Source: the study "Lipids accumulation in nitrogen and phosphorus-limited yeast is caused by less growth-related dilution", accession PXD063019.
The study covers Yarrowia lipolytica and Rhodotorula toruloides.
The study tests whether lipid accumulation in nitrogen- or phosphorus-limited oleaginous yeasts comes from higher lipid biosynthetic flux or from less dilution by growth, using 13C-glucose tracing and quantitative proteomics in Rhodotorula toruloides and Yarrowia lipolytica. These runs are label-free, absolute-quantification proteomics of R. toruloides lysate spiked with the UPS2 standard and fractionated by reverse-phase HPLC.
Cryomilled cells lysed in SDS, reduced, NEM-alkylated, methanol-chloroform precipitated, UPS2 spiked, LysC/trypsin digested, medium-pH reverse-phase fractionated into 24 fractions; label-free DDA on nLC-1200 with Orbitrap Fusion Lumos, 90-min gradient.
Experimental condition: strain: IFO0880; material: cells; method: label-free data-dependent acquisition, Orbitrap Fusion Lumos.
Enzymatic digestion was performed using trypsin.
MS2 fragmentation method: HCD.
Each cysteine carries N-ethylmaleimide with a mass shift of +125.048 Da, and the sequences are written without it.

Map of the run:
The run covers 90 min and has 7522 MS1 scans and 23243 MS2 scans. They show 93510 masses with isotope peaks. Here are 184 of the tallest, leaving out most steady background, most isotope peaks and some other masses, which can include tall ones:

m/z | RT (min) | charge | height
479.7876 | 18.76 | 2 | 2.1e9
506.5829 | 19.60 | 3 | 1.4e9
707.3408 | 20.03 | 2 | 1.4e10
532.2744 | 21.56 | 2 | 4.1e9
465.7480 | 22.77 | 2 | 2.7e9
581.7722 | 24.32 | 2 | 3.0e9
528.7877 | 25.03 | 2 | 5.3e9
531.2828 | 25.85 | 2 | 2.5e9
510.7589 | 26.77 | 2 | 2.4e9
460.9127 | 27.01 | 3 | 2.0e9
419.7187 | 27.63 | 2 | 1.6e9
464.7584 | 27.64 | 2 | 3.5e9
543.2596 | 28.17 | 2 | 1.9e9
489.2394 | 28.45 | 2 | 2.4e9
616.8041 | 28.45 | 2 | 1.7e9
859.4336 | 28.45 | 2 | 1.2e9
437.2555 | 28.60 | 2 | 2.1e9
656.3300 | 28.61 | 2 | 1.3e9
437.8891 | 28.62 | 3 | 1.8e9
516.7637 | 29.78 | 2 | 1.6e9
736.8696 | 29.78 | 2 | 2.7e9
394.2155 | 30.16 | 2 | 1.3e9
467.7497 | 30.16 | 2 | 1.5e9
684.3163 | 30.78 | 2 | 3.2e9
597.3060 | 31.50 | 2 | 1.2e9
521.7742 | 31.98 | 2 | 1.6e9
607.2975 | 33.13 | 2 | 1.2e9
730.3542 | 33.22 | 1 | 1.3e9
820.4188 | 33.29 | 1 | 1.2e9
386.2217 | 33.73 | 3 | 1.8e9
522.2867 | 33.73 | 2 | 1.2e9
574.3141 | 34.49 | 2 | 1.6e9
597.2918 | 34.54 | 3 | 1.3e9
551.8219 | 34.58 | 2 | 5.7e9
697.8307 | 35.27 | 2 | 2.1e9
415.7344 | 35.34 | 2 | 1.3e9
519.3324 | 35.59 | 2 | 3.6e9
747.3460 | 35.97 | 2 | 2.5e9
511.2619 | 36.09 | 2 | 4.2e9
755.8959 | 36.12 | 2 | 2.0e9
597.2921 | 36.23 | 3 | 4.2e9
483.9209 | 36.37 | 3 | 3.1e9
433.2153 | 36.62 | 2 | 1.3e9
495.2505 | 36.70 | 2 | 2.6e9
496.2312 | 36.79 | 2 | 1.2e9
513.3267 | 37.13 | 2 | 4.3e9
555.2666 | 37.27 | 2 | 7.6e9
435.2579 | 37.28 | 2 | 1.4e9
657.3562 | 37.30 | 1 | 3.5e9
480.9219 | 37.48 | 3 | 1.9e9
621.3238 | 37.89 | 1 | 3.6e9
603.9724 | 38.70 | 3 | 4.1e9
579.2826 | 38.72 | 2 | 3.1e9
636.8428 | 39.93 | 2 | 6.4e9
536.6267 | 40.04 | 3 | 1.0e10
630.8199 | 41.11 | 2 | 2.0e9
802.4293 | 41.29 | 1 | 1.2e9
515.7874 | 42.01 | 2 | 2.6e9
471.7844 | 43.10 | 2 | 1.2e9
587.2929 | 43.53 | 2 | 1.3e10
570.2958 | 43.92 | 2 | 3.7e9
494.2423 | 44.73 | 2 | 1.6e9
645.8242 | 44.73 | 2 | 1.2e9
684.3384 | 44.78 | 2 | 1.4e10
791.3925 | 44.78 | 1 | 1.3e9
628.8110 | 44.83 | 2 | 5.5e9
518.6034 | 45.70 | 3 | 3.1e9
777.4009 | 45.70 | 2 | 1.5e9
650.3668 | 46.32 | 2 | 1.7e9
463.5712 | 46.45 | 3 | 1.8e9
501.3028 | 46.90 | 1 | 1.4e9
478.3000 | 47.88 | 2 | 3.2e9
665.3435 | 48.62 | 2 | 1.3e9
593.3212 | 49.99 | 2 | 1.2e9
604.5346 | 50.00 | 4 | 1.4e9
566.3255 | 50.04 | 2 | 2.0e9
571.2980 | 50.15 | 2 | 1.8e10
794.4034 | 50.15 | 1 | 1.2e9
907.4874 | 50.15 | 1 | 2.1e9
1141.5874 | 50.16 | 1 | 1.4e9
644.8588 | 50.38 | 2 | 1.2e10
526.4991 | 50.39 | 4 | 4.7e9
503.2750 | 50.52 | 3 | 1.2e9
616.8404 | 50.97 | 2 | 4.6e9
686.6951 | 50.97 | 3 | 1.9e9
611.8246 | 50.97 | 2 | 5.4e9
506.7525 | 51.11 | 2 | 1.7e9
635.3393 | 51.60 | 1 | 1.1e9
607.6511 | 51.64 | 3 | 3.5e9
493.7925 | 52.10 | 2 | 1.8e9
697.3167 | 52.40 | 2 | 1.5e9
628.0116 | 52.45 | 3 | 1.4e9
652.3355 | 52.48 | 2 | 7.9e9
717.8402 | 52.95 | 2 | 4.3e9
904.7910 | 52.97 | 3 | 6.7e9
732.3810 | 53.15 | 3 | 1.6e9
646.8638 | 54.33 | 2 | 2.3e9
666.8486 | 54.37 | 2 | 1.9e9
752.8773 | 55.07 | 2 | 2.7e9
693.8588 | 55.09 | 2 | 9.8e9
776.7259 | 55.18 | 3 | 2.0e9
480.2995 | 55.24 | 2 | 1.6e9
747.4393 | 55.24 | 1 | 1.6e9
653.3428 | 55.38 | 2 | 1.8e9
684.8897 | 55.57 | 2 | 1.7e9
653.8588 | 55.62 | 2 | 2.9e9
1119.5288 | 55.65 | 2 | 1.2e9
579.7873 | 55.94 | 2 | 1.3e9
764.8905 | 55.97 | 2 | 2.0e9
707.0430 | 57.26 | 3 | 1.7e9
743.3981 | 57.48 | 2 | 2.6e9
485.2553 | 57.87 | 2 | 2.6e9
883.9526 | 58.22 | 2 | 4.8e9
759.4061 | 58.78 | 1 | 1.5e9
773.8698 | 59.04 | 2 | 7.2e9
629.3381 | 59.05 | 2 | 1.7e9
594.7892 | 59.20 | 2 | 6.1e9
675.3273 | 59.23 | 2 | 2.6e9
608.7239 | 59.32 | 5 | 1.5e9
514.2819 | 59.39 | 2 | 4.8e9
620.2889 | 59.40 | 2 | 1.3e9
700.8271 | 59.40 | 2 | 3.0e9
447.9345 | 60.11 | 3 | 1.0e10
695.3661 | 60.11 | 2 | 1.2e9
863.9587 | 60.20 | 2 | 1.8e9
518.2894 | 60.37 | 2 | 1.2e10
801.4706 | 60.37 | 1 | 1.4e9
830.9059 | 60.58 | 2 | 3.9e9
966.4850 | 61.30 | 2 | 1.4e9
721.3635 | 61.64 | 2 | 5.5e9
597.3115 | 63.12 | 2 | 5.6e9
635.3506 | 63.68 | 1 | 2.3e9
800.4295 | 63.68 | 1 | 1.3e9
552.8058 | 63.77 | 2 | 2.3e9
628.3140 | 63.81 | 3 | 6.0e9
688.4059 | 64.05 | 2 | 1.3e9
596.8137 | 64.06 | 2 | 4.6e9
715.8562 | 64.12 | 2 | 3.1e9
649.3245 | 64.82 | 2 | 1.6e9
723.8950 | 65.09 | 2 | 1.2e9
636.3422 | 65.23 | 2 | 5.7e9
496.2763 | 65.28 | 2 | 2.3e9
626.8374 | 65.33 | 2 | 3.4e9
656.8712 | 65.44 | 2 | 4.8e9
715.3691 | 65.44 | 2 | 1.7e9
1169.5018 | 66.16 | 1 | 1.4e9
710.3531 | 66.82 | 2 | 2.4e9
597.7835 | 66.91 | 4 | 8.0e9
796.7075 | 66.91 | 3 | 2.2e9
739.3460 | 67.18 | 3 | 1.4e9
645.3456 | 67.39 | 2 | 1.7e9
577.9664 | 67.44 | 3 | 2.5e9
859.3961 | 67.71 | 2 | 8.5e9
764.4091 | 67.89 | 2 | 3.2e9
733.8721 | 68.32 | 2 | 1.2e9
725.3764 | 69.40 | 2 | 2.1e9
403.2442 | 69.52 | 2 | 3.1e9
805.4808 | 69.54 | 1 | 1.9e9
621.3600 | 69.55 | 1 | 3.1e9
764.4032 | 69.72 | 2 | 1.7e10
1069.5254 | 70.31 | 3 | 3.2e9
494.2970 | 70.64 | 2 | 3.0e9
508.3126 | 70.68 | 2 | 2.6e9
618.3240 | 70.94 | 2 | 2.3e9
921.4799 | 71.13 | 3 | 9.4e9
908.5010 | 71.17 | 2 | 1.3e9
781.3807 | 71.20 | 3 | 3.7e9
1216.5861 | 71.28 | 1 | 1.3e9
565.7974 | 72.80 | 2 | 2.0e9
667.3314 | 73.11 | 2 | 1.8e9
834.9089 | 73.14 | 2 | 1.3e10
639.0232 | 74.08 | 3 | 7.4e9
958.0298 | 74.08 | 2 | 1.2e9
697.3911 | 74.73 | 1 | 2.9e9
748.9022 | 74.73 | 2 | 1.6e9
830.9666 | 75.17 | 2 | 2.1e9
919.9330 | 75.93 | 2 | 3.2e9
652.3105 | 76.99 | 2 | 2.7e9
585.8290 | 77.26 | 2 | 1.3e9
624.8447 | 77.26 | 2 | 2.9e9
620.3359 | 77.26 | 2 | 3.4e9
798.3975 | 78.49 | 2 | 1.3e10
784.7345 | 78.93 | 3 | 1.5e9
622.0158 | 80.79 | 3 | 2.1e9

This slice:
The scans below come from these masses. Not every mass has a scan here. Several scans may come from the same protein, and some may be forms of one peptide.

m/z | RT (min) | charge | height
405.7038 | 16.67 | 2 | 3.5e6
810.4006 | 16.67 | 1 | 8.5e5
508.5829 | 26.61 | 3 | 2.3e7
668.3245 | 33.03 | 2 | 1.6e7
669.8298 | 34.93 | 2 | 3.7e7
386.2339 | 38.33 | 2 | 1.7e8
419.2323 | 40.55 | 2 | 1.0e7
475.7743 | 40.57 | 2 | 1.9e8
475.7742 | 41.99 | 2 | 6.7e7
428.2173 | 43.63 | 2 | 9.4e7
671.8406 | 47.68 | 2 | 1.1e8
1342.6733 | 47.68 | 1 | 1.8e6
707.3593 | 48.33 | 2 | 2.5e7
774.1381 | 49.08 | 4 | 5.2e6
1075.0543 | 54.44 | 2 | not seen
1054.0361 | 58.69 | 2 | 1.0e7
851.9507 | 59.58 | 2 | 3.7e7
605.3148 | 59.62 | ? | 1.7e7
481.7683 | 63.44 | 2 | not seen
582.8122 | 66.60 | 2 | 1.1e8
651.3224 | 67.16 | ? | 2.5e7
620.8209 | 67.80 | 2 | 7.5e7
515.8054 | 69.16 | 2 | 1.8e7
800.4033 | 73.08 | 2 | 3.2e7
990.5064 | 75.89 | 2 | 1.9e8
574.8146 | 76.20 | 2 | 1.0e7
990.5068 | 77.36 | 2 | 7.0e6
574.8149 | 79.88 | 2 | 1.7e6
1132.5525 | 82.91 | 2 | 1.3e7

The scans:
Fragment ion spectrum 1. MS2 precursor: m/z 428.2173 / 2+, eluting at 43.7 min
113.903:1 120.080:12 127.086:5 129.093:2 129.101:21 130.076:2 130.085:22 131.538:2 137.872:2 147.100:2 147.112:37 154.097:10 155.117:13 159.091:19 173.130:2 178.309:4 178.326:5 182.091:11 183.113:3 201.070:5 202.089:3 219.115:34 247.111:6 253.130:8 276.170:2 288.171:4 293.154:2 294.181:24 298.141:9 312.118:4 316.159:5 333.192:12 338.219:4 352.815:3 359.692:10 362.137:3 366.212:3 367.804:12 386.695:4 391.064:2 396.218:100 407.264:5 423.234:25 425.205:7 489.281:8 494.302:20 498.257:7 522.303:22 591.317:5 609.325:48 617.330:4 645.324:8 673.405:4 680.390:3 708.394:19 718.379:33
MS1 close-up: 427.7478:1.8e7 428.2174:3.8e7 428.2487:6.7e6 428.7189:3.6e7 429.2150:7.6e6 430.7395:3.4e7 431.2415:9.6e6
Peak annotations:
147.112,y1
294.181,y2
407.264,y3
494.302,y4
609.325,y5
708.394,y6
247.111,b2
362.137,b3
129.101,y1-H2O
130.085,y1-NH3
276.170,y2-H2O
591.317,y5-H2O
183.113,b2-CH4SO
298.141,b3-CH4SO
498.257,b5-CH4SO
645.324,b6-CH4SO
219.115,a2
396.218,p-CH4SO^2
120.080,F immonium
Putative IDs: {"M[+15.9949]VDSLFK": 0.99}
Source protein: Citrate synthase (FGENESH: predicted gene_15.241, A0A0K3CN89)

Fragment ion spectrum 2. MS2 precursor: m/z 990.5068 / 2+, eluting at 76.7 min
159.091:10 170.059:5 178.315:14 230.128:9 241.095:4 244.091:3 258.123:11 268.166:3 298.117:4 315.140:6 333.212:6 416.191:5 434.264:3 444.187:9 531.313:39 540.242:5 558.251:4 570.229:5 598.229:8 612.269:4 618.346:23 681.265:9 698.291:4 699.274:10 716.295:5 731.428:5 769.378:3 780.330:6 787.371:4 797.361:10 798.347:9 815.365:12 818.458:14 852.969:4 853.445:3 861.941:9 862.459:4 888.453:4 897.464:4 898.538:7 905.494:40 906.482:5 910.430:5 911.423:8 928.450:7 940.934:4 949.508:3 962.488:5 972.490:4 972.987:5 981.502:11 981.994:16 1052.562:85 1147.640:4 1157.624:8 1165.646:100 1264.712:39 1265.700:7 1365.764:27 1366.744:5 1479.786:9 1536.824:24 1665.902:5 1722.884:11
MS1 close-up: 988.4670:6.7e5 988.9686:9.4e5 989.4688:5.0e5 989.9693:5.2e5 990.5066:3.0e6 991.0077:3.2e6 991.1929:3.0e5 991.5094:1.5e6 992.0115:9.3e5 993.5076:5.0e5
Peak annotations:
333.212,y3
434.264,y4
531.313,y5
618.346,y6
731.428,y7
818.458,y8
905.494,y9
1052.562,y10
1165.646,y11
1264.712,y12
1365.764,y13
1479.786,y14
1536.824,y15
1722.884,y17
861.941,y17^2
897.464,y18^2
258.123,b2
315.140,b3
444.187,b4
716.295,b7
815.365,b8
928.450,b9
1147.640,y11-H2O
853.445,y17-NH3^2
598.229,b6-NH3
698.291,b7-H2O
699.274,b7-NH3
797.361,b8-H2O
798.347,b8-NH3
910.430,b9-H2O
911.423,b9-NH3
230.128,a2
416.191,a4
787.371,a8
981.502,p-H2O^2
981.994,p-NH3^2
244.091,internal GEG
159.091,W immonium
Putative IDs: {"WAGEGNTVIFSSLSPTSVK": 0.99}
Source protein: DUF431-domain-containing protein (AAT19DRAFT_10178, A0A2S9ZZY7)

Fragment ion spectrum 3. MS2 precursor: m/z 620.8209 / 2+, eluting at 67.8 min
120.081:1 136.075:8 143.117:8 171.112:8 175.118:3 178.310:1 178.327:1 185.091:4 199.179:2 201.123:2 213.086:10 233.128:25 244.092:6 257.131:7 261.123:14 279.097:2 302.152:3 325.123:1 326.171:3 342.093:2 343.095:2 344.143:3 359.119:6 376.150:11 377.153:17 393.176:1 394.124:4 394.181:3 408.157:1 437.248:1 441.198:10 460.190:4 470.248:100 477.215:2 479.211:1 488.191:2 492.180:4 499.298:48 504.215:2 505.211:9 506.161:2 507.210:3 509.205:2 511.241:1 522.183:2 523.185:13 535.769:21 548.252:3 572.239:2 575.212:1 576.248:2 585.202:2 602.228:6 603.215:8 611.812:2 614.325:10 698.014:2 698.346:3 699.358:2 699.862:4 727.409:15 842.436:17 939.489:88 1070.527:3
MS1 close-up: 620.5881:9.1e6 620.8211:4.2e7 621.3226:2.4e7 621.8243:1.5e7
Peak annotations:
175.118,y1
499.298,y4
614.325,y5
727.409,y6
842.436,y7
939.489,y8
470.248,y8^2
1070.527,y9
535.769,y9^2
171.112,b2
302.152,b3
143.117,a2
611.812,p-H2O^2
185.091,internal PD-CO
213.086,internal PD
326.171,internal PDL
344.143,internal DLD
441.198,internal PDLD
Putative IDs: {"GLMPDLDPNIR": 0.99}
Source protein: Cytoplasmic protein (FGENESH: predicted gene_5.595, A0A0K3CBQ8)

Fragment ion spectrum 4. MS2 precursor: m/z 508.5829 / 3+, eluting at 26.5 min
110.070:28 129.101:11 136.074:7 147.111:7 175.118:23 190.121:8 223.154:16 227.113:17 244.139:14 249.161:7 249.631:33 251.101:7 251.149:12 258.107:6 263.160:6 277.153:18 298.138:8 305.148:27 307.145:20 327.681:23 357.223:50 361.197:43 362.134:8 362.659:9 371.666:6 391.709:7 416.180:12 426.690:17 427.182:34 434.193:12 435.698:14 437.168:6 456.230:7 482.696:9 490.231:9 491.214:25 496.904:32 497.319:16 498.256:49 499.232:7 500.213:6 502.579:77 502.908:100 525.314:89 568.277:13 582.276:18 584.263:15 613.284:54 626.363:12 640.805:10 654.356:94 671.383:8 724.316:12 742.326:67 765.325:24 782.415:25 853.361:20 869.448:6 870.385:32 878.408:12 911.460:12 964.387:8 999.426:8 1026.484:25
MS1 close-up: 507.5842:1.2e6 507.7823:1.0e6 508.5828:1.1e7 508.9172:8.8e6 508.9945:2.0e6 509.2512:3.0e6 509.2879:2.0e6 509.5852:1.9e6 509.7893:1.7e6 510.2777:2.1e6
Peak annotations:
175.118,y1
361.197,y2
498.256,y3
249.631,y3^2
613.284,y4
307.145,y4^2
742.326,y5
371.666,y5^2
870.385,y6
435.698,y6^2
999.426,y7
500.213,y7^2
584.263,y9^2
640.805,y10^2
244.139,b2
357.223,b3
525.314,b5
263.160,b5^2
654.356,b6
327.681,b6^2
782.415,b7
391.709,b7^2
911.460,b8
456.230,b8^2
1026.484,b9
582.276,b10^2
298.138,y4-H2O^2
724.316,y5-H2O
362.659,y5-H2O^2
853.361,y6-NH3
426.690,y6-H2O^2
427.182,y6-NH3^2
491.214,y7-H2O^2
227.113,b2-NH3
497.319,a5
626.363,a6
502.579,p-H2O^3
502.908,p-NH3^3
258.107,internal EQ
110.070,H immonium
Putative IDs: {"SRLPAEQEDHWR": 0.99}
Source protein: BY PROTMAP: gi|472582840|gb|EMS20511.1| protein of heat shock protein Hsp70 family [Rhodosporidium toruloides NP11] gi|647402101|emb|CDR48409.1| RHTO0S17e02960g1_1 [Rhodosporidium toruloides] (FGENESH: predicted gene_13.29, A0A0K3CMZ2)

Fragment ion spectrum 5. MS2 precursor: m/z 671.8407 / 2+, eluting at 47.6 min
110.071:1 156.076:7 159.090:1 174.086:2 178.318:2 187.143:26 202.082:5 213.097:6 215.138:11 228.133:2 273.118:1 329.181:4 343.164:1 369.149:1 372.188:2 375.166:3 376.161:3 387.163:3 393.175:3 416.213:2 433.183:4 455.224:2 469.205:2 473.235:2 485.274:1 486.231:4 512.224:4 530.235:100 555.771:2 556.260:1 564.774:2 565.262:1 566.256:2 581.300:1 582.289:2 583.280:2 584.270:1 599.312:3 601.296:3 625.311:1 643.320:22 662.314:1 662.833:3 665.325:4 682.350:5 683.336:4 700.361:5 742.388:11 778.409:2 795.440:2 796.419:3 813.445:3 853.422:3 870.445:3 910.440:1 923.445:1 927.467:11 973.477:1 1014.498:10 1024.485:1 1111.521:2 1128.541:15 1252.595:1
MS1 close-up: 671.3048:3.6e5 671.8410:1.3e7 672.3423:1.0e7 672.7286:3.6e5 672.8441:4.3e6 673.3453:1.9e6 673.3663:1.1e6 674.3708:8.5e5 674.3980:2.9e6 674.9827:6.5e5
Peak annotations:
156.076,y1
213.097,y2
376.161,y3
433.183,y4
530.235,y5
643.320,y6
742.388,y7
870.445,y8
927.467,y9
1014.498,y10
1128.541,y11
564.774,y11^2
215.138,b2
329.181,b3
416.213,b4
473.235,b5
601.296,b6
700.361,b7
813.445,b8
853.422,y8-NH3
910.440,y9-NH3
1111.521,y11-NH3
555.771,y11-H2O^2
556.260,y11-NH3^2
455.224,b5-H2O
583.280,b6-H2O
584.270,b6-NH3
682.350,b7-H2O
683.336,b7-NH3
795.440,b8-H2O
796.419,b8-NH3
187.143,a2
662.833,p-H2O^2
174.086,internal NS-CO
202.082,internal NS
228.133,internal LN
273.118,internal SGQ
372.188,internal LNSG
375.166,internal PGYG
387.163,internal NSGQ
110.071,H immonium
Putative IDs: {"TLNSGQVIPGYGH": 0.99}
Source protein: Citrate synthase (FGENESH: predicted gene_15.241, A0A0K3CN89)

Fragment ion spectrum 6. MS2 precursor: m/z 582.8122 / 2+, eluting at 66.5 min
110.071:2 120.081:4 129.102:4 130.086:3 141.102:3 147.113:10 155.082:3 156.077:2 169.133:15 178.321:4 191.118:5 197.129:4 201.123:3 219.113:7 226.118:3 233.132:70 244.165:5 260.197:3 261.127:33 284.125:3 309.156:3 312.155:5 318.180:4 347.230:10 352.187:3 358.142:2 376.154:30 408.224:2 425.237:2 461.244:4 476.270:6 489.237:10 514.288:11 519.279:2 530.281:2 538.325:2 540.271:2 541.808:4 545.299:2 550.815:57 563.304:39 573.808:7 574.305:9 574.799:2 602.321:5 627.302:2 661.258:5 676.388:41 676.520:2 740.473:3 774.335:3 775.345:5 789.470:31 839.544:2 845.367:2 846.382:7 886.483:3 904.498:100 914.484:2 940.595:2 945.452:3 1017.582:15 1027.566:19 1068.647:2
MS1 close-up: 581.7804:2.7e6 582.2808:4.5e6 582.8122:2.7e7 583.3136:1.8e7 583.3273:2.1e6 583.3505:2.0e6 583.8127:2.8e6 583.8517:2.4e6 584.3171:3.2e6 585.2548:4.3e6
Peak annotations:
147.113,y1
260.197,y2
347.230,y3
476.270,y4
563.304,y5
676.388,y6
789.470,y7
904.498,y8
1017.582,y9
261.127,b2
376.154,b3
489.237,b4
602.321,b5
129.102,y1-H2O
130.086,y1-NH3
886.483,y8-H2O
197.129,b2-CH4SO
312.155,b3-CH4SO
358.142,b3-H2O
425.237,b4-CH4SO
538.325,b5-CH4SO
233.132,a2
461.244,a4
550.815,p-CH4SO^2
573.808,p-H2O^2
574.305,p-NH3^2
201.123,internal LS
Putative IDs: {"M[+15.9949]LDLLSESLK": 0.99}
Source protein: ATP phosphoribosyltransferase (AAT19DRAFT_9888, A0A2T0A1B0)

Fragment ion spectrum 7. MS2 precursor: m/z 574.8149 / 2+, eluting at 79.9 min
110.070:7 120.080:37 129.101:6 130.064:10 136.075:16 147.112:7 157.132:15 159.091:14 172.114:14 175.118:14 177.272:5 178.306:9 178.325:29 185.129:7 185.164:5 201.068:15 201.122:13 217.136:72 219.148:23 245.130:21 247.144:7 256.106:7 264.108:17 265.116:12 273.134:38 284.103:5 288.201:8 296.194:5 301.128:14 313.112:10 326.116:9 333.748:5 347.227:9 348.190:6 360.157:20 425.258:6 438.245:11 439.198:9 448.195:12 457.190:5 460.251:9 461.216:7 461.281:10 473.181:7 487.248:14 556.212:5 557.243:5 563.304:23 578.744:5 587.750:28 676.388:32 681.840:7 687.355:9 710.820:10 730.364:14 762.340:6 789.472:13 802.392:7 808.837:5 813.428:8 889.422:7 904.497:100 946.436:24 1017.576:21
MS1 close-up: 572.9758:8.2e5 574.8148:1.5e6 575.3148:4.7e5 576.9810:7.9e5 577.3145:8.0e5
Relative to scan 6, this peptide measures about 15.99 Da lighter. Shared peaks include that scan's y1, y3, y5, y6, y7, y8 and y9. Shifted by that mass: that scan's b2 to 245.130, b3 to 360.157.
Peak annotations:
147.112,y1
347.227,y3
563.304,y5
676.388,y6
789.472,y7
904.497,y8
1017.576,y9
245.130,b2
360.157,b3
802.392,b7
889.422,b8
129.101,y1-H2O
217.136,a2
Putative IDs: {"MLDLLSESLK": 0.99}
Source protein: ATP phosphoribosyltransferase (AAT19DRAFT_9888, A0A2T0A1B0)

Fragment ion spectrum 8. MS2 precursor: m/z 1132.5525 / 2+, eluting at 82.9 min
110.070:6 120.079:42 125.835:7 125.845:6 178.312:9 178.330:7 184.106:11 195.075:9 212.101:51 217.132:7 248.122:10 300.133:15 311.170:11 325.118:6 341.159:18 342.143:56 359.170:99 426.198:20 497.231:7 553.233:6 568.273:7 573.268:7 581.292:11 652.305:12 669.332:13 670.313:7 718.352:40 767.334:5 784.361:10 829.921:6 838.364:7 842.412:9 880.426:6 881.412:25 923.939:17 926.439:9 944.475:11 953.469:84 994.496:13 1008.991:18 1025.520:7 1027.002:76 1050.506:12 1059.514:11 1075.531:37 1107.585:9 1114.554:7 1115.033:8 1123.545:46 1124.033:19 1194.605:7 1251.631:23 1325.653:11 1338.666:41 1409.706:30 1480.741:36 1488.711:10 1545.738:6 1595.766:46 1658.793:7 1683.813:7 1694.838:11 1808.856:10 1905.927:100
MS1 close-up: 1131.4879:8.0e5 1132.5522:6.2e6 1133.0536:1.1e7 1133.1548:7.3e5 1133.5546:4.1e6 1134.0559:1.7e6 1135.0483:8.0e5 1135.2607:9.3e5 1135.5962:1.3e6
Peak annotations:
248.122,y2
581.292,y5
718.352,y6
881.412,y7
994.496,y8
1107.585,y9
1194.605,y10
1251.631,y11
1338.666,y12
1409.706,y13
1480.741,y14
1595.766,y15
1694.838,y16
1808.856,y17
1905.927,y18
953.469,y18^2
1027.002,y19^2
1075.531,y20^2
212.101,b2
359.170,b3
669.332,b6
784.361,b7
926.439,b9
1683.813,b16
842.412,b16^2
923.939,b17^2
1008.991,b19^2
1059.514,b20^2
944.475,y18-H2O^2
195.075,b2-NH3
341.159,b3-H2O
342.143,b3-NH3
553.233,b5-NH3
652.305,b6-NH3
767.334,b7-NH3
838.364,b8-NH3
1050.506,b20-H2O^2
184.106,a2
1123.545,p-H2O^2
1124.033,p-NH3^2
311.170,internal PNV
426.198,internal PNVD
497.231,internal PNVDA
568.273,internal PNVDAA
670.313,internal PFPNVD
110.070,H immonium
120.079,F immonium
Putative IDs: {"NPFPNVDAASGSLLYHYGLTQ": 0.99}
Source protein: Citrate synthase (FGENESH: predicted gene_15.241, A0A0K3CN89)

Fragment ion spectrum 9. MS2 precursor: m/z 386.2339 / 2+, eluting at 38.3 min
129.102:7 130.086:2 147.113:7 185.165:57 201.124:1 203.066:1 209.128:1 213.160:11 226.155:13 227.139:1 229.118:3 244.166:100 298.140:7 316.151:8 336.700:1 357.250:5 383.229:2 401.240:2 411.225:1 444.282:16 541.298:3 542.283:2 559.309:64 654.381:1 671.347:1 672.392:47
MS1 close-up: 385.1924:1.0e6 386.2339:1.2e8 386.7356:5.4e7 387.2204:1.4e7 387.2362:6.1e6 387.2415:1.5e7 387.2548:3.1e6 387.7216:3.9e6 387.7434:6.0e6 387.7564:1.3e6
Peak annotations:
147.113,y1
244.166,y2
357.250,y3
444.282,y4
559.309,y5
672.392,y6
336.700,y6^2
213.160,b2
129.102,y1-H2O
130.086,y1-NH3
226.155,y2-H2O
227.139,y2-NH3
541.298,y5-H2O
542.283,y5-NH3
654.381,y6-H2O
185.165,a2
201.124,internal SL
203.066,internal DS
229.118,internal LD
298.140,internal LDS-H2O
316.151,internal LDS
Putative IDs: {"VLDSLPK": 0.99}
Source protein: Citrate synthase (FGENESH: predicted gene_15.241, A0A0K3CN89)

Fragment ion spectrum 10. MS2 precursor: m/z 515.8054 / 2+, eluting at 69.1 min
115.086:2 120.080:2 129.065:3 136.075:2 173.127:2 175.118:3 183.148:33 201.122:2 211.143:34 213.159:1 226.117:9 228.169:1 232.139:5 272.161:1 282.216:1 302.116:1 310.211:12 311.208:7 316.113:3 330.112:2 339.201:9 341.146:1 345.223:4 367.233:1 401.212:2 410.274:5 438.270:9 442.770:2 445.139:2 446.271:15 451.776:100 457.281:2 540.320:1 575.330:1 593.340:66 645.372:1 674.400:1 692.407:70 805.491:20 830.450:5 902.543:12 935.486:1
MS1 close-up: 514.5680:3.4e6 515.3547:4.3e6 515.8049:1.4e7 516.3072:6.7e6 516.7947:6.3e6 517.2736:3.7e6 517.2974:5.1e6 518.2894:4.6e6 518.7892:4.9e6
Peak annotations:
175.118,y1
232.139,y2
345.223,y3
446.271,y4
593.340,y5
692.407,y6
805.491,y7
902.543,y8
451.776,y8^2
129.065,b2
226.117,b3
339.201,b4
438.270,b5
575.330,y5-H2O
674.400,y6-H2O
442.770,y8-H2O^2
311.208,a4
410.274,a5
183.148,internal PL-CO
211.143,internal PL
213.159,internal LV
272.161,internal TLG
310.211,internal PLV
457.281,internal PLVF
120.080,F immonium
Putative IDs: {"GAPLVFTLGR": 0.99}
Source protein: FK506-binding protein (FGENESH: predicted gene_3.656, A0A0K3C9D8)

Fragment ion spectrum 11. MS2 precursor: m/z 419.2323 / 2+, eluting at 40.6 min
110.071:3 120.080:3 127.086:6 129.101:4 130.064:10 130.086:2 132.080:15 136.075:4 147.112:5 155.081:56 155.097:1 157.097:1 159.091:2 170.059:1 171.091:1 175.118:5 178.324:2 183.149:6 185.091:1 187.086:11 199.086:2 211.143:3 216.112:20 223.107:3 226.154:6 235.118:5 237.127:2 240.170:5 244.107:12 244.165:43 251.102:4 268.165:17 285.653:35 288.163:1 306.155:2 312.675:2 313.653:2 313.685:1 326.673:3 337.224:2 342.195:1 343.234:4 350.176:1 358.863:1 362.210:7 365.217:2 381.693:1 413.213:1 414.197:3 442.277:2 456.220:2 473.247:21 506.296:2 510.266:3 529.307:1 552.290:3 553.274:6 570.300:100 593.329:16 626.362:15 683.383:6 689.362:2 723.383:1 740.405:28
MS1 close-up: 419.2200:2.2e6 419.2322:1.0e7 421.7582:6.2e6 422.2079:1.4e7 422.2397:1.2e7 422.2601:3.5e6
Peak annotations:
175.118,y1
473.247,y4
237.127,y4^2
570.300,y5
285.653,y5^2
683.383,y6
342.195,y6^2
740.405,y7
155.081,b2
268.165,b3
365.217,b4
456.220,y4-NH3
552.290,y5-H2O
553.274,y5-NH3
723.383,y7-NH3
127.086,a2
240.170,a3
337.224,a4
183.149,internal LP-CO
211.143,internal LP
Putative IDs: {"PGLPPNSR": 0.80, "PGIPPNSR": 0.20}
The I/L forms fit the peaks equally well.
Source protein: FK506-binding protein (FGENESH: predicted gene_3.656, A0A0K3C9D8)

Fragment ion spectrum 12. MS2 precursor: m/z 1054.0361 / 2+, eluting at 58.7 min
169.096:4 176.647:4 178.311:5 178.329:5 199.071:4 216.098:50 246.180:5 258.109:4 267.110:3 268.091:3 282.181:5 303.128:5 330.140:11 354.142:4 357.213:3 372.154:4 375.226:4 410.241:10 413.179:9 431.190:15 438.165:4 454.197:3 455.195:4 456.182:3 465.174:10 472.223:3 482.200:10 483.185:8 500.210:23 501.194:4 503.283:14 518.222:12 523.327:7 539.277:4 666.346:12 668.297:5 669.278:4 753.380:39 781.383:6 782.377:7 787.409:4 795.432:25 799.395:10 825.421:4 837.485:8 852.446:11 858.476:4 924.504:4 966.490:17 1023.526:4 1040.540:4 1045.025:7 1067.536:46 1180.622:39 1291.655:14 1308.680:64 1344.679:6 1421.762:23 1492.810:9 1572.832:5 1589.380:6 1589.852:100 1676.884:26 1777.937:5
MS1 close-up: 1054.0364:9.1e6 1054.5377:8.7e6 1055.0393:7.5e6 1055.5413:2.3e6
Peak annotations:
246.180,y2
375.226,y3
503.283,y5
666.346,y6
753.380,y7
852.446,y8
966.490,y9
1067.536,y10
1180.622,y11
1308.680,y12
1421.762,y13
1492.810,y14
1589.852,y15
795.432,y15^2
1676.884,y16
1777.937,y17
216.098,b2
330.140,b3
431.190,b4
518.222,b5
799.395,b8
1040.540,b10
357.213,y3-H2O
1291.655,y12-NH3
1572.832,y15-NH3
199.071,b2-NH3
413.179,b4-H2O
500.210,b5-H2O
501.194,b5-NH3
668.297,b7-H2O
669.278,b7-NH3
781.383,b8-H2O
782.377,b8-NH3
1045.025,p-H2O^2
169.096,internal PA
258.109,internal GAE
282.181,internal PAI
303.128,internal NTS
410.241,internal PAIQ
523.327,internal PAIQI
Putative IDs: {"SQNTSPAIQITNVSYGAEVK": 0.99}
Source protein: FK506-binding protein (FGENESH: predicted gene_3.656, A0A0K3C9D8)

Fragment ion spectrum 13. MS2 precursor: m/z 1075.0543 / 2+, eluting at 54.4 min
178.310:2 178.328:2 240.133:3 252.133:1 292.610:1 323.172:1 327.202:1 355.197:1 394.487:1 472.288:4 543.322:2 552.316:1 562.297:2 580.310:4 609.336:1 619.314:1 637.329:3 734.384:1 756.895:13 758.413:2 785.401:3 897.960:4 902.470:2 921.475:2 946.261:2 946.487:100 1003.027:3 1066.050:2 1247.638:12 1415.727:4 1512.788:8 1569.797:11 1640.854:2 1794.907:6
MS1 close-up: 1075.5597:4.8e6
Peak annotations:
472.288,y4
543.322,y5
758.413,y7
921.475,y8
1247.638,y12
1415.727,y14
1512.788,y15
756.895,y15^2
1569.797,y16
785.401,y16^2
1640.854,y17
1794.907,y19
897.960,y19^2
946.487,y20^2
1003.027,y21^2
355.197,b4
580.310,b7
637.329,b8
734.384,b9
902.470,b11
240.133,b3-H2O
562.297,b7-H2O
619.314,b8-H2O
327.202,a4
552.316,a7
609.336,a8
1066.050,p-H2O^2
252.133,internal PPG
323.172,internal PPGA
Putative IDs: {"GSLPPGAGPPAPSAAYSQAPSIR": 0.99}
Source protein: BY PROTMAP: gi|472582840|gb|EMS20511.1| protein of heat shock protein Hsp70 family [Rhodosporidium toruloides NP11] gi|647402101|emb|CDR48409.1| RHTO0S17e02960g1_1 [Rhodosporidium toruloides] (FGENESH: predicted gene_13.29, A0A0K3CMZ2)

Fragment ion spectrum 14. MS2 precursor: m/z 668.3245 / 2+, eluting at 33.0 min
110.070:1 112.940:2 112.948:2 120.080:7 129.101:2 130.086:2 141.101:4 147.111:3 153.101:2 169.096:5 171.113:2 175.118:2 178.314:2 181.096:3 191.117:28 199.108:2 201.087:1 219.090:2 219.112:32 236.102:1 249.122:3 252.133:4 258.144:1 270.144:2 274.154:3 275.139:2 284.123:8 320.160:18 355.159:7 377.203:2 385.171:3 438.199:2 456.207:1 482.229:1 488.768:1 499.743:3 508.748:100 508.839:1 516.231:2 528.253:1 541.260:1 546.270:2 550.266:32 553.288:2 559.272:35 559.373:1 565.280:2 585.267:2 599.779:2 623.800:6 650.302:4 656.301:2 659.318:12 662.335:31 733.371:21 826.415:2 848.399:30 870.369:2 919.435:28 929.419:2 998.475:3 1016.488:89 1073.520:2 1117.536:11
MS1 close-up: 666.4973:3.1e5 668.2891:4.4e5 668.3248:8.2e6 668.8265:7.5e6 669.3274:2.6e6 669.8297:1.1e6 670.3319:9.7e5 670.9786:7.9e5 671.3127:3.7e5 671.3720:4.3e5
Peak annotations:
147.111,y1
377.203,y3
565.280,y5
662.335,y6
733.371,y7
848.399,y8
919.435,y9
1016.488,y10
508.748,y10^2
1117.536,y11
559.272,y11^2
219.112,b2
320.160,b3
129.101,y1-H2O
130.086,y1-NH3
258.144,y2-H2O
998.475,y10-H2O
499.743,y10-H2O^2
550.266,y11-H2O^2
623.800,y12-H2O^2
585.267,b6-H2O
656.301,b7-H2O
191.117,a2
659.318,p-H2O^2
141.101,internal PA-CO
169.096,internal PA
171.113,internal TP-CO
181.096,internal TP-H2O
199.108,internal TP
249.122,internal FT
252.133,internal TPA-H2O
270.144,internal TPA
284.123,internal PAD
355.159,internal PADA
385.171,internal TPAD
516.231,internal PSTTE
120.080,F immonium
Putative IDs: {"AFTPADAPSTTEK": 0.99}
Source protein: Uncharacterized protein (FGENESH: predicted gene_11.320, A0A0K3CLZ3)

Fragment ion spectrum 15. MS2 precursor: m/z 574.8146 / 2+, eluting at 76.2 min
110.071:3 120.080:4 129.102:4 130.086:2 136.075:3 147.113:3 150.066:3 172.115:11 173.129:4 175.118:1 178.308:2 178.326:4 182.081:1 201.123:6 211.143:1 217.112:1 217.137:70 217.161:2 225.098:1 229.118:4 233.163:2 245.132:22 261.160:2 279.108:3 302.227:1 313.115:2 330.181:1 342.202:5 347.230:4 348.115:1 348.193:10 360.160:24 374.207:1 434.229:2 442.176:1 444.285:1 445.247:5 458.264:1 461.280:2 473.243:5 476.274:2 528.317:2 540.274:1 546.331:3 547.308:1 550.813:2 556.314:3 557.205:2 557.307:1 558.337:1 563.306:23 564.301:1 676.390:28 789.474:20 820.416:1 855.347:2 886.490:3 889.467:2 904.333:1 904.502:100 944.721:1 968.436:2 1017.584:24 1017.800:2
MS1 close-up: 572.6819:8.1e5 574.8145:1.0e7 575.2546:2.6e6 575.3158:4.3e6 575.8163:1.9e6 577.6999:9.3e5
Same precursor as scan 7, but 4 min earlier. Recurring here: that scan's b3, y1, y3, y5, y6, y7, y8 and y9.
Peak annotations:
147.113,y1
347.230,y3
476.274,y4
563.306,y5
676.390,y6
789.474,y7
904.502,y8
1017.584,y9
245.132,b2
360.160,b3
473.243,b4
129.102,y1-H2O
130.086,y1-NH3
458.264,y4-H2O
886.490,y8-H2O
217.137,a2
445.247,a4
173.129,internal LS-CO
201.123,internal LS
229.118,internal LD
342.202,internal LDL
Putative IDs: {"MLDLLSESLK": 0.99}
Source protein: ATP phosphoribosyltransferase (AAT19DRAFT_9888, A0A2T0A1B0)

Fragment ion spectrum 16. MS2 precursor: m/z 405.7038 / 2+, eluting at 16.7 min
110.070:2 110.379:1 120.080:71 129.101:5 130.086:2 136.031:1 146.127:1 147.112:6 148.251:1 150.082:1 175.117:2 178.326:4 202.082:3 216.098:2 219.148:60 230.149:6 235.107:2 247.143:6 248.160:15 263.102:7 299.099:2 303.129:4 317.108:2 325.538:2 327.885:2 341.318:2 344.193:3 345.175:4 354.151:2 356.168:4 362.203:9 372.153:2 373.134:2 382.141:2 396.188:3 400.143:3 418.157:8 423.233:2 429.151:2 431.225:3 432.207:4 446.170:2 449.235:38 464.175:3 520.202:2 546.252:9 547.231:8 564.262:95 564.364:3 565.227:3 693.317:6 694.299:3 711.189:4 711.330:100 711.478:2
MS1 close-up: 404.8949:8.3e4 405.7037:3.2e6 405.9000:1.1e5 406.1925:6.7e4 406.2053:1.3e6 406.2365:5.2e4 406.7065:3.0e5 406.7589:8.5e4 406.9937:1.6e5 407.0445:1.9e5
Peak annotations:
147.112,y1
248.160,y2
362.203,y3
449.235,y4
564.262,y5
711.330,y6
356.168,y6^2
247.143,b2
129.101,y1-H2O
130.086,y1-NH3
230.149,y2-H2O
344.193,y3-H2O
345.175,y3-NH3
431.225,y4-H2O
432.207,y4-NH3
546.252,y5-H2O
547.231,y5-NH3
693.317,y6-H2O
694.299,y6-NH3
219.148,a2
202.082,internal SN
216.098,internal NT
235.107,internal FD-CO
263.102,internal FD
299.099,internal DSN-H2O
303.129,internal SNT
317.108,internal DSN
418.157,internal DSNT
464.175,internal FDSN
120.080,F immonium
Putative IDs: {"VFDSNTK": 0.98}
Source protein: FK506-binding protein (FGENESH: predicted gene_3.656, A0A0K3C9D8)

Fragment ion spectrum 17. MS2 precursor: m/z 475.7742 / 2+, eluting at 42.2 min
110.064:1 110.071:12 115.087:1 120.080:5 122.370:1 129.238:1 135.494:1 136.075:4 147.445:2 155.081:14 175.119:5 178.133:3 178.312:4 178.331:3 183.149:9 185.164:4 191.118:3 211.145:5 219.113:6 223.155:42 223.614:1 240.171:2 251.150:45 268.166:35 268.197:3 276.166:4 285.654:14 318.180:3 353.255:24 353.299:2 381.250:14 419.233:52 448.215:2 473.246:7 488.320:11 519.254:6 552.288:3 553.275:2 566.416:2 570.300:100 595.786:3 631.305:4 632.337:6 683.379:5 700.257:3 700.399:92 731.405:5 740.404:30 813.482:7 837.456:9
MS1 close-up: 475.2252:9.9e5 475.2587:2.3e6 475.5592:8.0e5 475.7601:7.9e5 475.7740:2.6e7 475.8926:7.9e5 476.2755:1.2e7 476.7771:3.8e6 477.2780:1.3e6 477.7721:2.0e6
Peak annotations:
175.119,y1
473.246,y4
570.300,y5
285.654,y5^2
683.379,y6
740.404,y7
837.456,y8
419.233,y8^2
211.145,b2
268.166,b3
381.250,b4
552.288,y5-H2O
553.275,y5-NH3
183.149,a2
240.171,a3
353.255,a4
155.081,internal PG
Putative IDs: {"LPGLPPNSR": 0.65, "IPGIPPNSR": 0.35}
The I/L forms fit the peaks equally well.
Source protein: FK506-binding protein (FGENESH: predicted gene_3.656, A0A0K3C9D8)

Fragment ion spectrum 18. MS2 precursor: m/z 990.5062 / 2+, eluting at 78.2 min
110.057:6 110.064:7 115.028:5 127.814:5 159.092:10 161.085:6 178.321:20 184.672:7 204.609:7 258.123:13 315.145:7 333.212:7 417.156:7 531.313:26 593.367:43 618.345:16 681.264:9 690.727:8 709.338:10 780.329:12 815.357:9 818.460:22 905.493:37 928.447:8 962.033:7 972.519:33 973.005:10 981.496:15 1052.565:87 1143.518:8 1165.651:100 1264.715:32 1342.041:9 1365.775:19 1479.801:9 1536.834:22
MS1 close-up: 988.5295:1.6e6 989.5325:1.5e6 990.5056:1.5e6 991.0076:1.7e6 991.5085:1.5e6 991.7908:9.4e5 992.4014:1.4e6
The same precursor as scan 2, but 2 min later. The peaks in common include that scan's y8, y9, y10, y11, y12, y13, y14 and y15.
Peak annotations:
333.212,y3
531.313,y5
618.345,y6
818.460,y8
905.493,y9
1052.565,y10
1165.651,y11
1264.715,y12
1365.775,y13
1479.801,y14
1536.834,y15
258.123,b2
315.145,b3
928.447,b9
981.496,p-H2O^2
159.092,W immonium
Putative IDs: {"WAGEGNTVIFSSLSPTSVK": 0.99}
Source protein: DUF431-domain-containing protein (AAT19DRAFT_10178, A0A2S9ZZY7)

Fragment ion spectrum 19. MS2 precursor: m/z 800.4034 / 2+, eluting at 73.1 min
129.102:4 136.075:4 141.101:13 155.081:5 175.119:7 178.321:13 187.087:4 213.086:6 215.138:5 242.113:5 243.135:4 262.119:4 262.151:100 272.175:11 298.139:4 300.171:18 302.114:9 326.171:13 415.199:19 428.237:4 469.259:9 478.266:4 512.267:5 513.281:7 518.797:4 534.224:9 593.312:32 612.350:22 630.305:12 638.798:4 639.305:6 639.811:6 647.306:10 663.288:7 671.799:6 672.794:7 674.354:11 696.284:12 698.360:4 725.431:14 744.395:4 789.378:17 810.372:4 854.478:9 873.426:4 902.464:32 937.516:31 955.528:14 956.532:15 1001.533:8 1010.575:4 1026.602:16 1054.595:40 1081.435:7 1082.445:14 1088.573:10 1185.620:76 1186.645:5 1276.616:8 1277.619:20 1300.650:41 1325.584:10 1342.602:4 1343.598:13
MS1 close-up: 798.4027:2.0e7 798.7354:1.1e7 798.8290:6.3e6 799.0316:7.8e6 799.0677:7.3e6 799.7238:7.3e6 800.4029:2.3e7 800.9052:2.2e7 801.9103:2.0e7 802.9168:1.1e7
Peak annotations:
175.119,y1
674.354,y6
789.378,y7
902.464,y8
1001.533,y9
1088.573,y10
1185.620,y11
593.312,y11^2
1300.650,y12
300.171,b2
415.199,b3
698.360,b6
272.175,a2
Putative IDs: {"LWDPSVLDAEEGIR": 0.99}
Source protein: Citrate synthase (FGENESH: predicted gene_15.241, A0A0K3CN89)

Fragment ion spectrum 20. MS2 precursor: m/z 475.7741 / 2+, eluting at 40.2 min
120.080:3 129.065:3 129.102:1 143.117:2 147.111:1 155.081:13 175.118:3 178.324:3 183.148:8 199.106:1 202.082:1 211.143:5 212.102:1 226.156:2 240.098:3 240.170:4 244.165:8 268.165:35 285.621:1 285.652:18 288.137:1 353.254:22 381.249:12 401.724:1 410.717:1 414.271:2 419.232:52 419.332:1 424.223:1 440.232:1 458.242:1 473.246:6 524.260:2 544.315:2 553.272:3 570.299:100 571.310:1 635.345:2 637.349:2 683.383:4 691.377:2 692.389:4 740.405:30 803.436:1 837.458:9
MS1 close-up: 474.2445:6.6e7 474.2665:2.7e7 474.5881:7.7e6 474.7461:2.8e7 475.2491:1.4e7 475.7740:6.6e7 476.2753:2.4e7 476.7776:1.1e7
Peak annotations:
175.118,y1
473.246,y4
570.299,y5
285.652,y5^2
683.383,y6
740.405,y7
837.458,y8
419.232,y8^2
211.143,b2
268.165,b3
381.249,b4
553.272,y5-NH3
410.717,y8-NH3^2
183.148,a2
240.170,a3
353.254,a4
155.081,internal PG
202.082,internal NS
212.102,internal PN
Putative IDs: {"LPGLPPNSR": 0.65, "IPGIPPNSR": 0.35}
The I/L forms fit the peaks equally well.
Source protein: FK506-binding protein (FGENESH: predicted gene_3.656, A0A0K3C9D8)

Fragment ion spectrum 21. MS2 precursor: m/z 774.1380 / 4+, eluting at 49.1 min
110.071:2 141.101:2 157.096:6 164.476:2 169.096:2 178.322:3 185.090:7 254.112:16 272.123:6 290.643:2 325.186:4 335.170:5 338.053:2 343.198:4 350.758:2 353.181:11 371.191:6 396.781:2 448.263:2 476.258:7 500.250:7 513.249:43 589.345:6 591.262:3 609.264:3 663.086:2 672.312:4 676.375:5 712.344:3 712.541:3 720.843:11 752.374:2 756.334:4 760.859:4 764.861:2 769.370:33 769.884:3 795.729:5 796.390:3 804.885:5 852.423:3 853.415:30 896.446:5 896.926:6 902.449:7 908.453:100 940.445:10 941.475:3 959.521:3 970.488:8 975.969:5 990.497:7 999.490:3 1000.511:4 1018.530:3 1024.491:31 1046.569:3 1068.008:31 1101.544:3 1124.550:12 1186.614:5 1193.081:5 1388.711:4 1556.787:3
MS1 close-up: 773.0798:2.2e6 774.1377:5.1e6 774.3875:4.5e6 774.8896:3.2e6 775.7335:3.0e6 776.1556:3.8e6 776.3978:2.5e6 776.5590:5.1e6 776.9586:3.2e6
Peak annotations:
999.490,y9
500.250,y9^2
672.312,y13^2
720.843,y14^2
769.370,y15^2
513.249,y15^3
804.885,y16^2
853.415,y17^2
896.926,y18^2
940.445,y19^2
975.969,y20^2
1024.491,y21^2
1068.008,y22^2
712.344,y22^3
1124.550,y23^2
1193.081,y24^2
795.729,y24^3
852.423,y26^3
908.453,y28^3
941.475,y29^3
970.488,y30^3
185.090,b2
272.123,b3
371.191,b4
959.521,b10
1046.569,b11
1388.711,b15
1556.787,b17
990.497,b22^2
760.859,y15-NH3^2
254.112,b3-H2O
353.181,b4-H2O
157.096,a2
343.198,a4
769.884,p-NH3^4
141.101,internal PA-CO
169.096,internal PA
325.186,internal VPAG
476.258,internal PAGLH
589.345,internal PAGLHI
110.071,H immonium
Putative IDs: {"SPSVPAGLHISPASSPAPPSAADEGSNPRPSR": 0.99}
Source protein: Uncharacterized protein (FGENESH: predicted gene_11.320, A0A0K3CLZ3)

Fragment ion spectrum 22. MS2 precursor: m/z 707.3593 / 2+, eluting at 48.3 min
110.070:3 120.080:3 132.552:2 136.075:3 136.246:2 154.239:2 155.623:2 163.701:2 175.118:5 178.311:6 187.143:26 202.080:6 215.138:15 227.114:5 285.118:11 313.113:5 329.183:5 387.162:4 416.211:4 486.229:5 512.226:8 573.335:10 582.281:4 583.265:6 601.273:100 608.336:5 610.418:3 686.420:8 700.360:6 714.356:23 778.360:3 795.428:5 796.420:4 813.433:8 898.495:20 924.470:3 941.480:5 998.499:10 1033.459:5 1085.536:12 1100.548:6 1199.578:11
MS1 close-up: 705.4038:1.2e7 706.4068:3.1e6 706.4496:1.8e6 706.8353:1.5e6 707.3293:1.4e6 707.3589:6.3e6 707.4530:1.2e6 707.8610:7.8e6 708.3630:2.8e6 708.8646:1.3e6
Relative to scan 5, the neutral mass is about 71.04 Da heavier. Recurring here: scan 5's b2, b3, b4, b7 and b8. Moved by the same mass: that scan's y1 to 227.114 (y2 here), y5 to 601.273 (y6 here), y6 to 714.356 (y7 here), y8 to 941.480 (y9 here), y9 to 998.499 (y10 here).
Peak annotations:
227.114,y2
601.273,y6
714.356,y7
941.480,y9
998.499,y10
1085.536,y11
1199.578,y12
215.138,b2
329.183,b3
416.211,b4
700.360,b7
813.433,b8
924.470,y9-NH3
795.428,b8-H2O
796.420,b8-NH3
187.143,a2
202.080,internal NS
387.162,internal NSGQ
512.226,internal PGYGH
110.070,H immonium
136.075,Y immonium
Putative IDs: {"TLNSGQVIPGYGHA": 0.99}
Source protein: Citrate synthase (FGENESH: predicted gene_15.241, A0A0K3CN89)

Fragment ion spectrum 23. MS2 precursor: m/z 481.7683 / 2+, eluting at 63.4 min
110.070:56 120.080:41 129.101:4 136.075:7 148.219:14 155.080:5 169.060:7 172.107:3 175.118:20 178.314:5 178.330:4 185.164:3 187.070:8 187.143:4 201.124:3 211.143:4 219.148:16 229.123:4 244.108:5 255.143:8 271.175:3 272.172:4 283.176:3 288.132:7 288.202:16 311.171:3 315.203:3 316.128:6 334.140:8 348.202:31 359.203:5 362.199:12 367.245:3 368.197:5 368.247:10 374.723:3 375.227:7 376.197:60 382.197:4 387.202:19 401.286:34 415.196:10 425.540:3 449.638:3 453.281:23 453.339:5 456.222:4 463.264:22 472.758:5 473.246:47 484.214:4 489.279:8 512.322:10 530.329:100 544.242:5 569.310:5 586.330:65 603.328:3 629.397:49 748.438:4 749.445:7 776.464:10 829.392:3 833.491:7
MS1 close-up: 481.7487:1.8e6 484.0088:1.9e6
Peak annotations:
175.118,y1
288.202,y2
401.286,y3
530.329,y4
629.397,y5
315.203,y5^2
776.464,y6
833.491,y7
187.070,b2
334.140,b3
271.175,y2-NH3
512.322,y4-H2O
169.060,b2-H2O
316.128,b3-H2O
415.196,b4-H2O
544.242,b5-H2O
472.758,p-H2O^2
120.080,F immonium
Putative IDs: {"EGFVELIR": 0.99}
Source protein: Citrate synthase (FGENESH: predicted gene_15.241, A0A0K3CN89)

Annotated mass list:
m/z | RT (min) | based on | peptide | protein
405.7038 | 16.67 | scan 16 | VFDSNTK | FK506-binding protein (A0A0K3C9D8)
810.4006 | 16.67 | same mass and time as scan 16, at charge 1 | VFDSNTK | FK506-binding protein (A0A0K3C9D8)
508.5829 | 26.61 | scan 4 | SRLPAEQEDHWR | BY PROTMAP: gi|472582840|gb|EMS20511.1| protein of heat shock protein Hsp70 family [Rhodosporidium toruloides NP11] gi|647402101|emb|CDR48409.1| RHTO0S17e02960g1_1 [Rhodosporidium toruloides] (A0A0K3CMZ2)
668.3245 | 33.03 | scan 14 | AFTPADAPSTTEK | Uncharacterized protein (A0A0K3CLZ3)
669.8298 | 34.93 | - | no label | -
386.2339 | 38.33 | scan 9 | VLDSLPK | Citrate synthase (A0A0K3CN89)
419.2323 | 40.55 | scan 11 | PGLPPNSR (I or L uncertain) | FK506-binding protein (A0A0K3C9D8)
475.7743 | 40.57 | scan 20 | LPGLPPNSR (I or L uncertain) | FK506-binding protein (A0A0K3C9D8)
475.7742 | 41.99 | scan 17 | LPGLPPNSR (I or L uncertain) | FK506-binding protein (A0A0K3C9D8)
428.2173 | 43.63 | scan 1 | M[+15.9949]VDSLFK | Citrate synthase (A0A0K3CN89)
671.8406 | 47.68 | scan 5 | TLNSGQVIPGYGH | Citrate synthase (A0A0K3CN89)
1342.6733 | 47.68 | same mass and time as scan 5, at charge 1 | TLNSGQVIPGYGH | Citrate synthase (A0A0K3CN89)
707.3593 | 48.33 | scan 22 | TLNSGQVIPGYGHA | Citrate synthase (A0A0K3CN89)
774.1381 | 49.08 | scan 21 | SPSVPAGLHISPASSPAPPSAADEGSNPRPSR | Uncharacterized protein (A0A0K3CLZ3)
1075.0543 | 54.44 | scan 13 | GSLPPGAGPPAPSAAYSQAPSIR | BY PROTMAP: gi|472582840|gb|EMS20511.1| protein of heat shock protein Hsp70 family [Rhodosporidium toruloides NP11] gi|647402101|emb|CDR48409.1| RHTO0S17e02960g1_1 [Rhodosporidium toruloides] (A0A0K3CMZ2)
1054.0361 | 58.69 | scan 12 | SQNTSPAIQITNVSYGAEVK | FK506-binding protein (A0A0K3C9D8)
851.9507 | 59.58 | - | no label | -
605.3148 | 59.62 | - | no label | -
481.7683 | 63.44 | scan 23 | EGFVELIR | Citrate synthase (A0A0K3CN89)
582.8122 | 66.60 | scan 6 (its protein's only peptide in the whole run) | M[+15.9949]LDLLSESLK | ATP phosphoribosyltransferase (A0A2T0A1B0) (rests on one peptide)
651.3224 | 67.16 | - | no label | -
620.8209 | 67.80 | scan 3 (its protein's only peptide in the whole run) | GLMPDLDPNIR | Cytoplasmic protein (A0A0K3CBQ8) (rests on one peptide)
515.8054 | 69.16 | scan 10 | GAPLVFTLGR | FK506-binding protein (A0A0K3C9D8)
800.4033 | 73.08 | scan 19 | LWDPSVLDAEEGIR | Citrate synthase (A0A0K3CN89)
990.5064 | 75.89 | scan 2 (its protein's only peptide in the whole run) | WAGEGNTVIFSSLSPTSVK | DUF431-domain-containing protein (A0A2S9ZZY7) (rests on one peptide)
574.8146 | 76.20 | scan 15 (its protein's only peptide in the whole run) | MLDLLSESLK | ATP phosphoribosyltransferase (A0A2T0A1B0) (rests on one peptide)
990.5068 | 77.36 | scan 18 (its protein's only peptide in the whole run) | WAGEGNTVIFSSLSPTSVK | DUF431-domain-containing protein (A0A2S9ZZY7) (rests on one peptide)
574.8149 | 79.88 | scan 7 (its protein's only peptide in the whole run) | MLDLLSESLK | ATP phosphoribosyltransferase (A0A2T0A1B0) (rests on one peptide)
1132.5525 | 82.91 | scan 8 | NPFPNVDAASGSLLYHYGLTQ | Citrate synthase (A0A0K3CN89)

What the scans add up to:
- Scans 1, 5, 8, 9, 19, 22 and 23: 7 peptides of Citrate synthase (FGENESH: predicted gene_15.241, A0A0K3CN89). These scans cover residues 70-83, 145-151, 242-249, 328-341, 371-377 and 391-411 of its 457 residues.
- Scans 4 and 13: 2 peptides of BY PROTMAP: gi|472582840|gb|EMS20511.1| protein of heat shock protein Hsp70 family [Rhodosporidium toruloides NP11] gi|647402101|emb|CDR48409.1| RHTO0S17e02960g1_1 [Rhodosporidium toruloides] (FGENESH: predicted gene_13.29, A0A0K3CMZ2). These scans cover residues 272-294 and 899-910 of its 1045 residues.
- Scans 10, 11, 12, 16, 17 and 20: 5 peptides of FK506-binding protein (FGENESH: predicted gene_3.656, A0A0K3C9D8). These scans cover residues 43-62, 325-341 and 376-384 of its 395 residues.
- Scans 14 and 21: 2 peptides of Uncharacterized protein (FGENESH: predicted gene_11.320, A0A0K3CLZ3). These scans cover residues 112-143 and 182-194 of its 995 residues.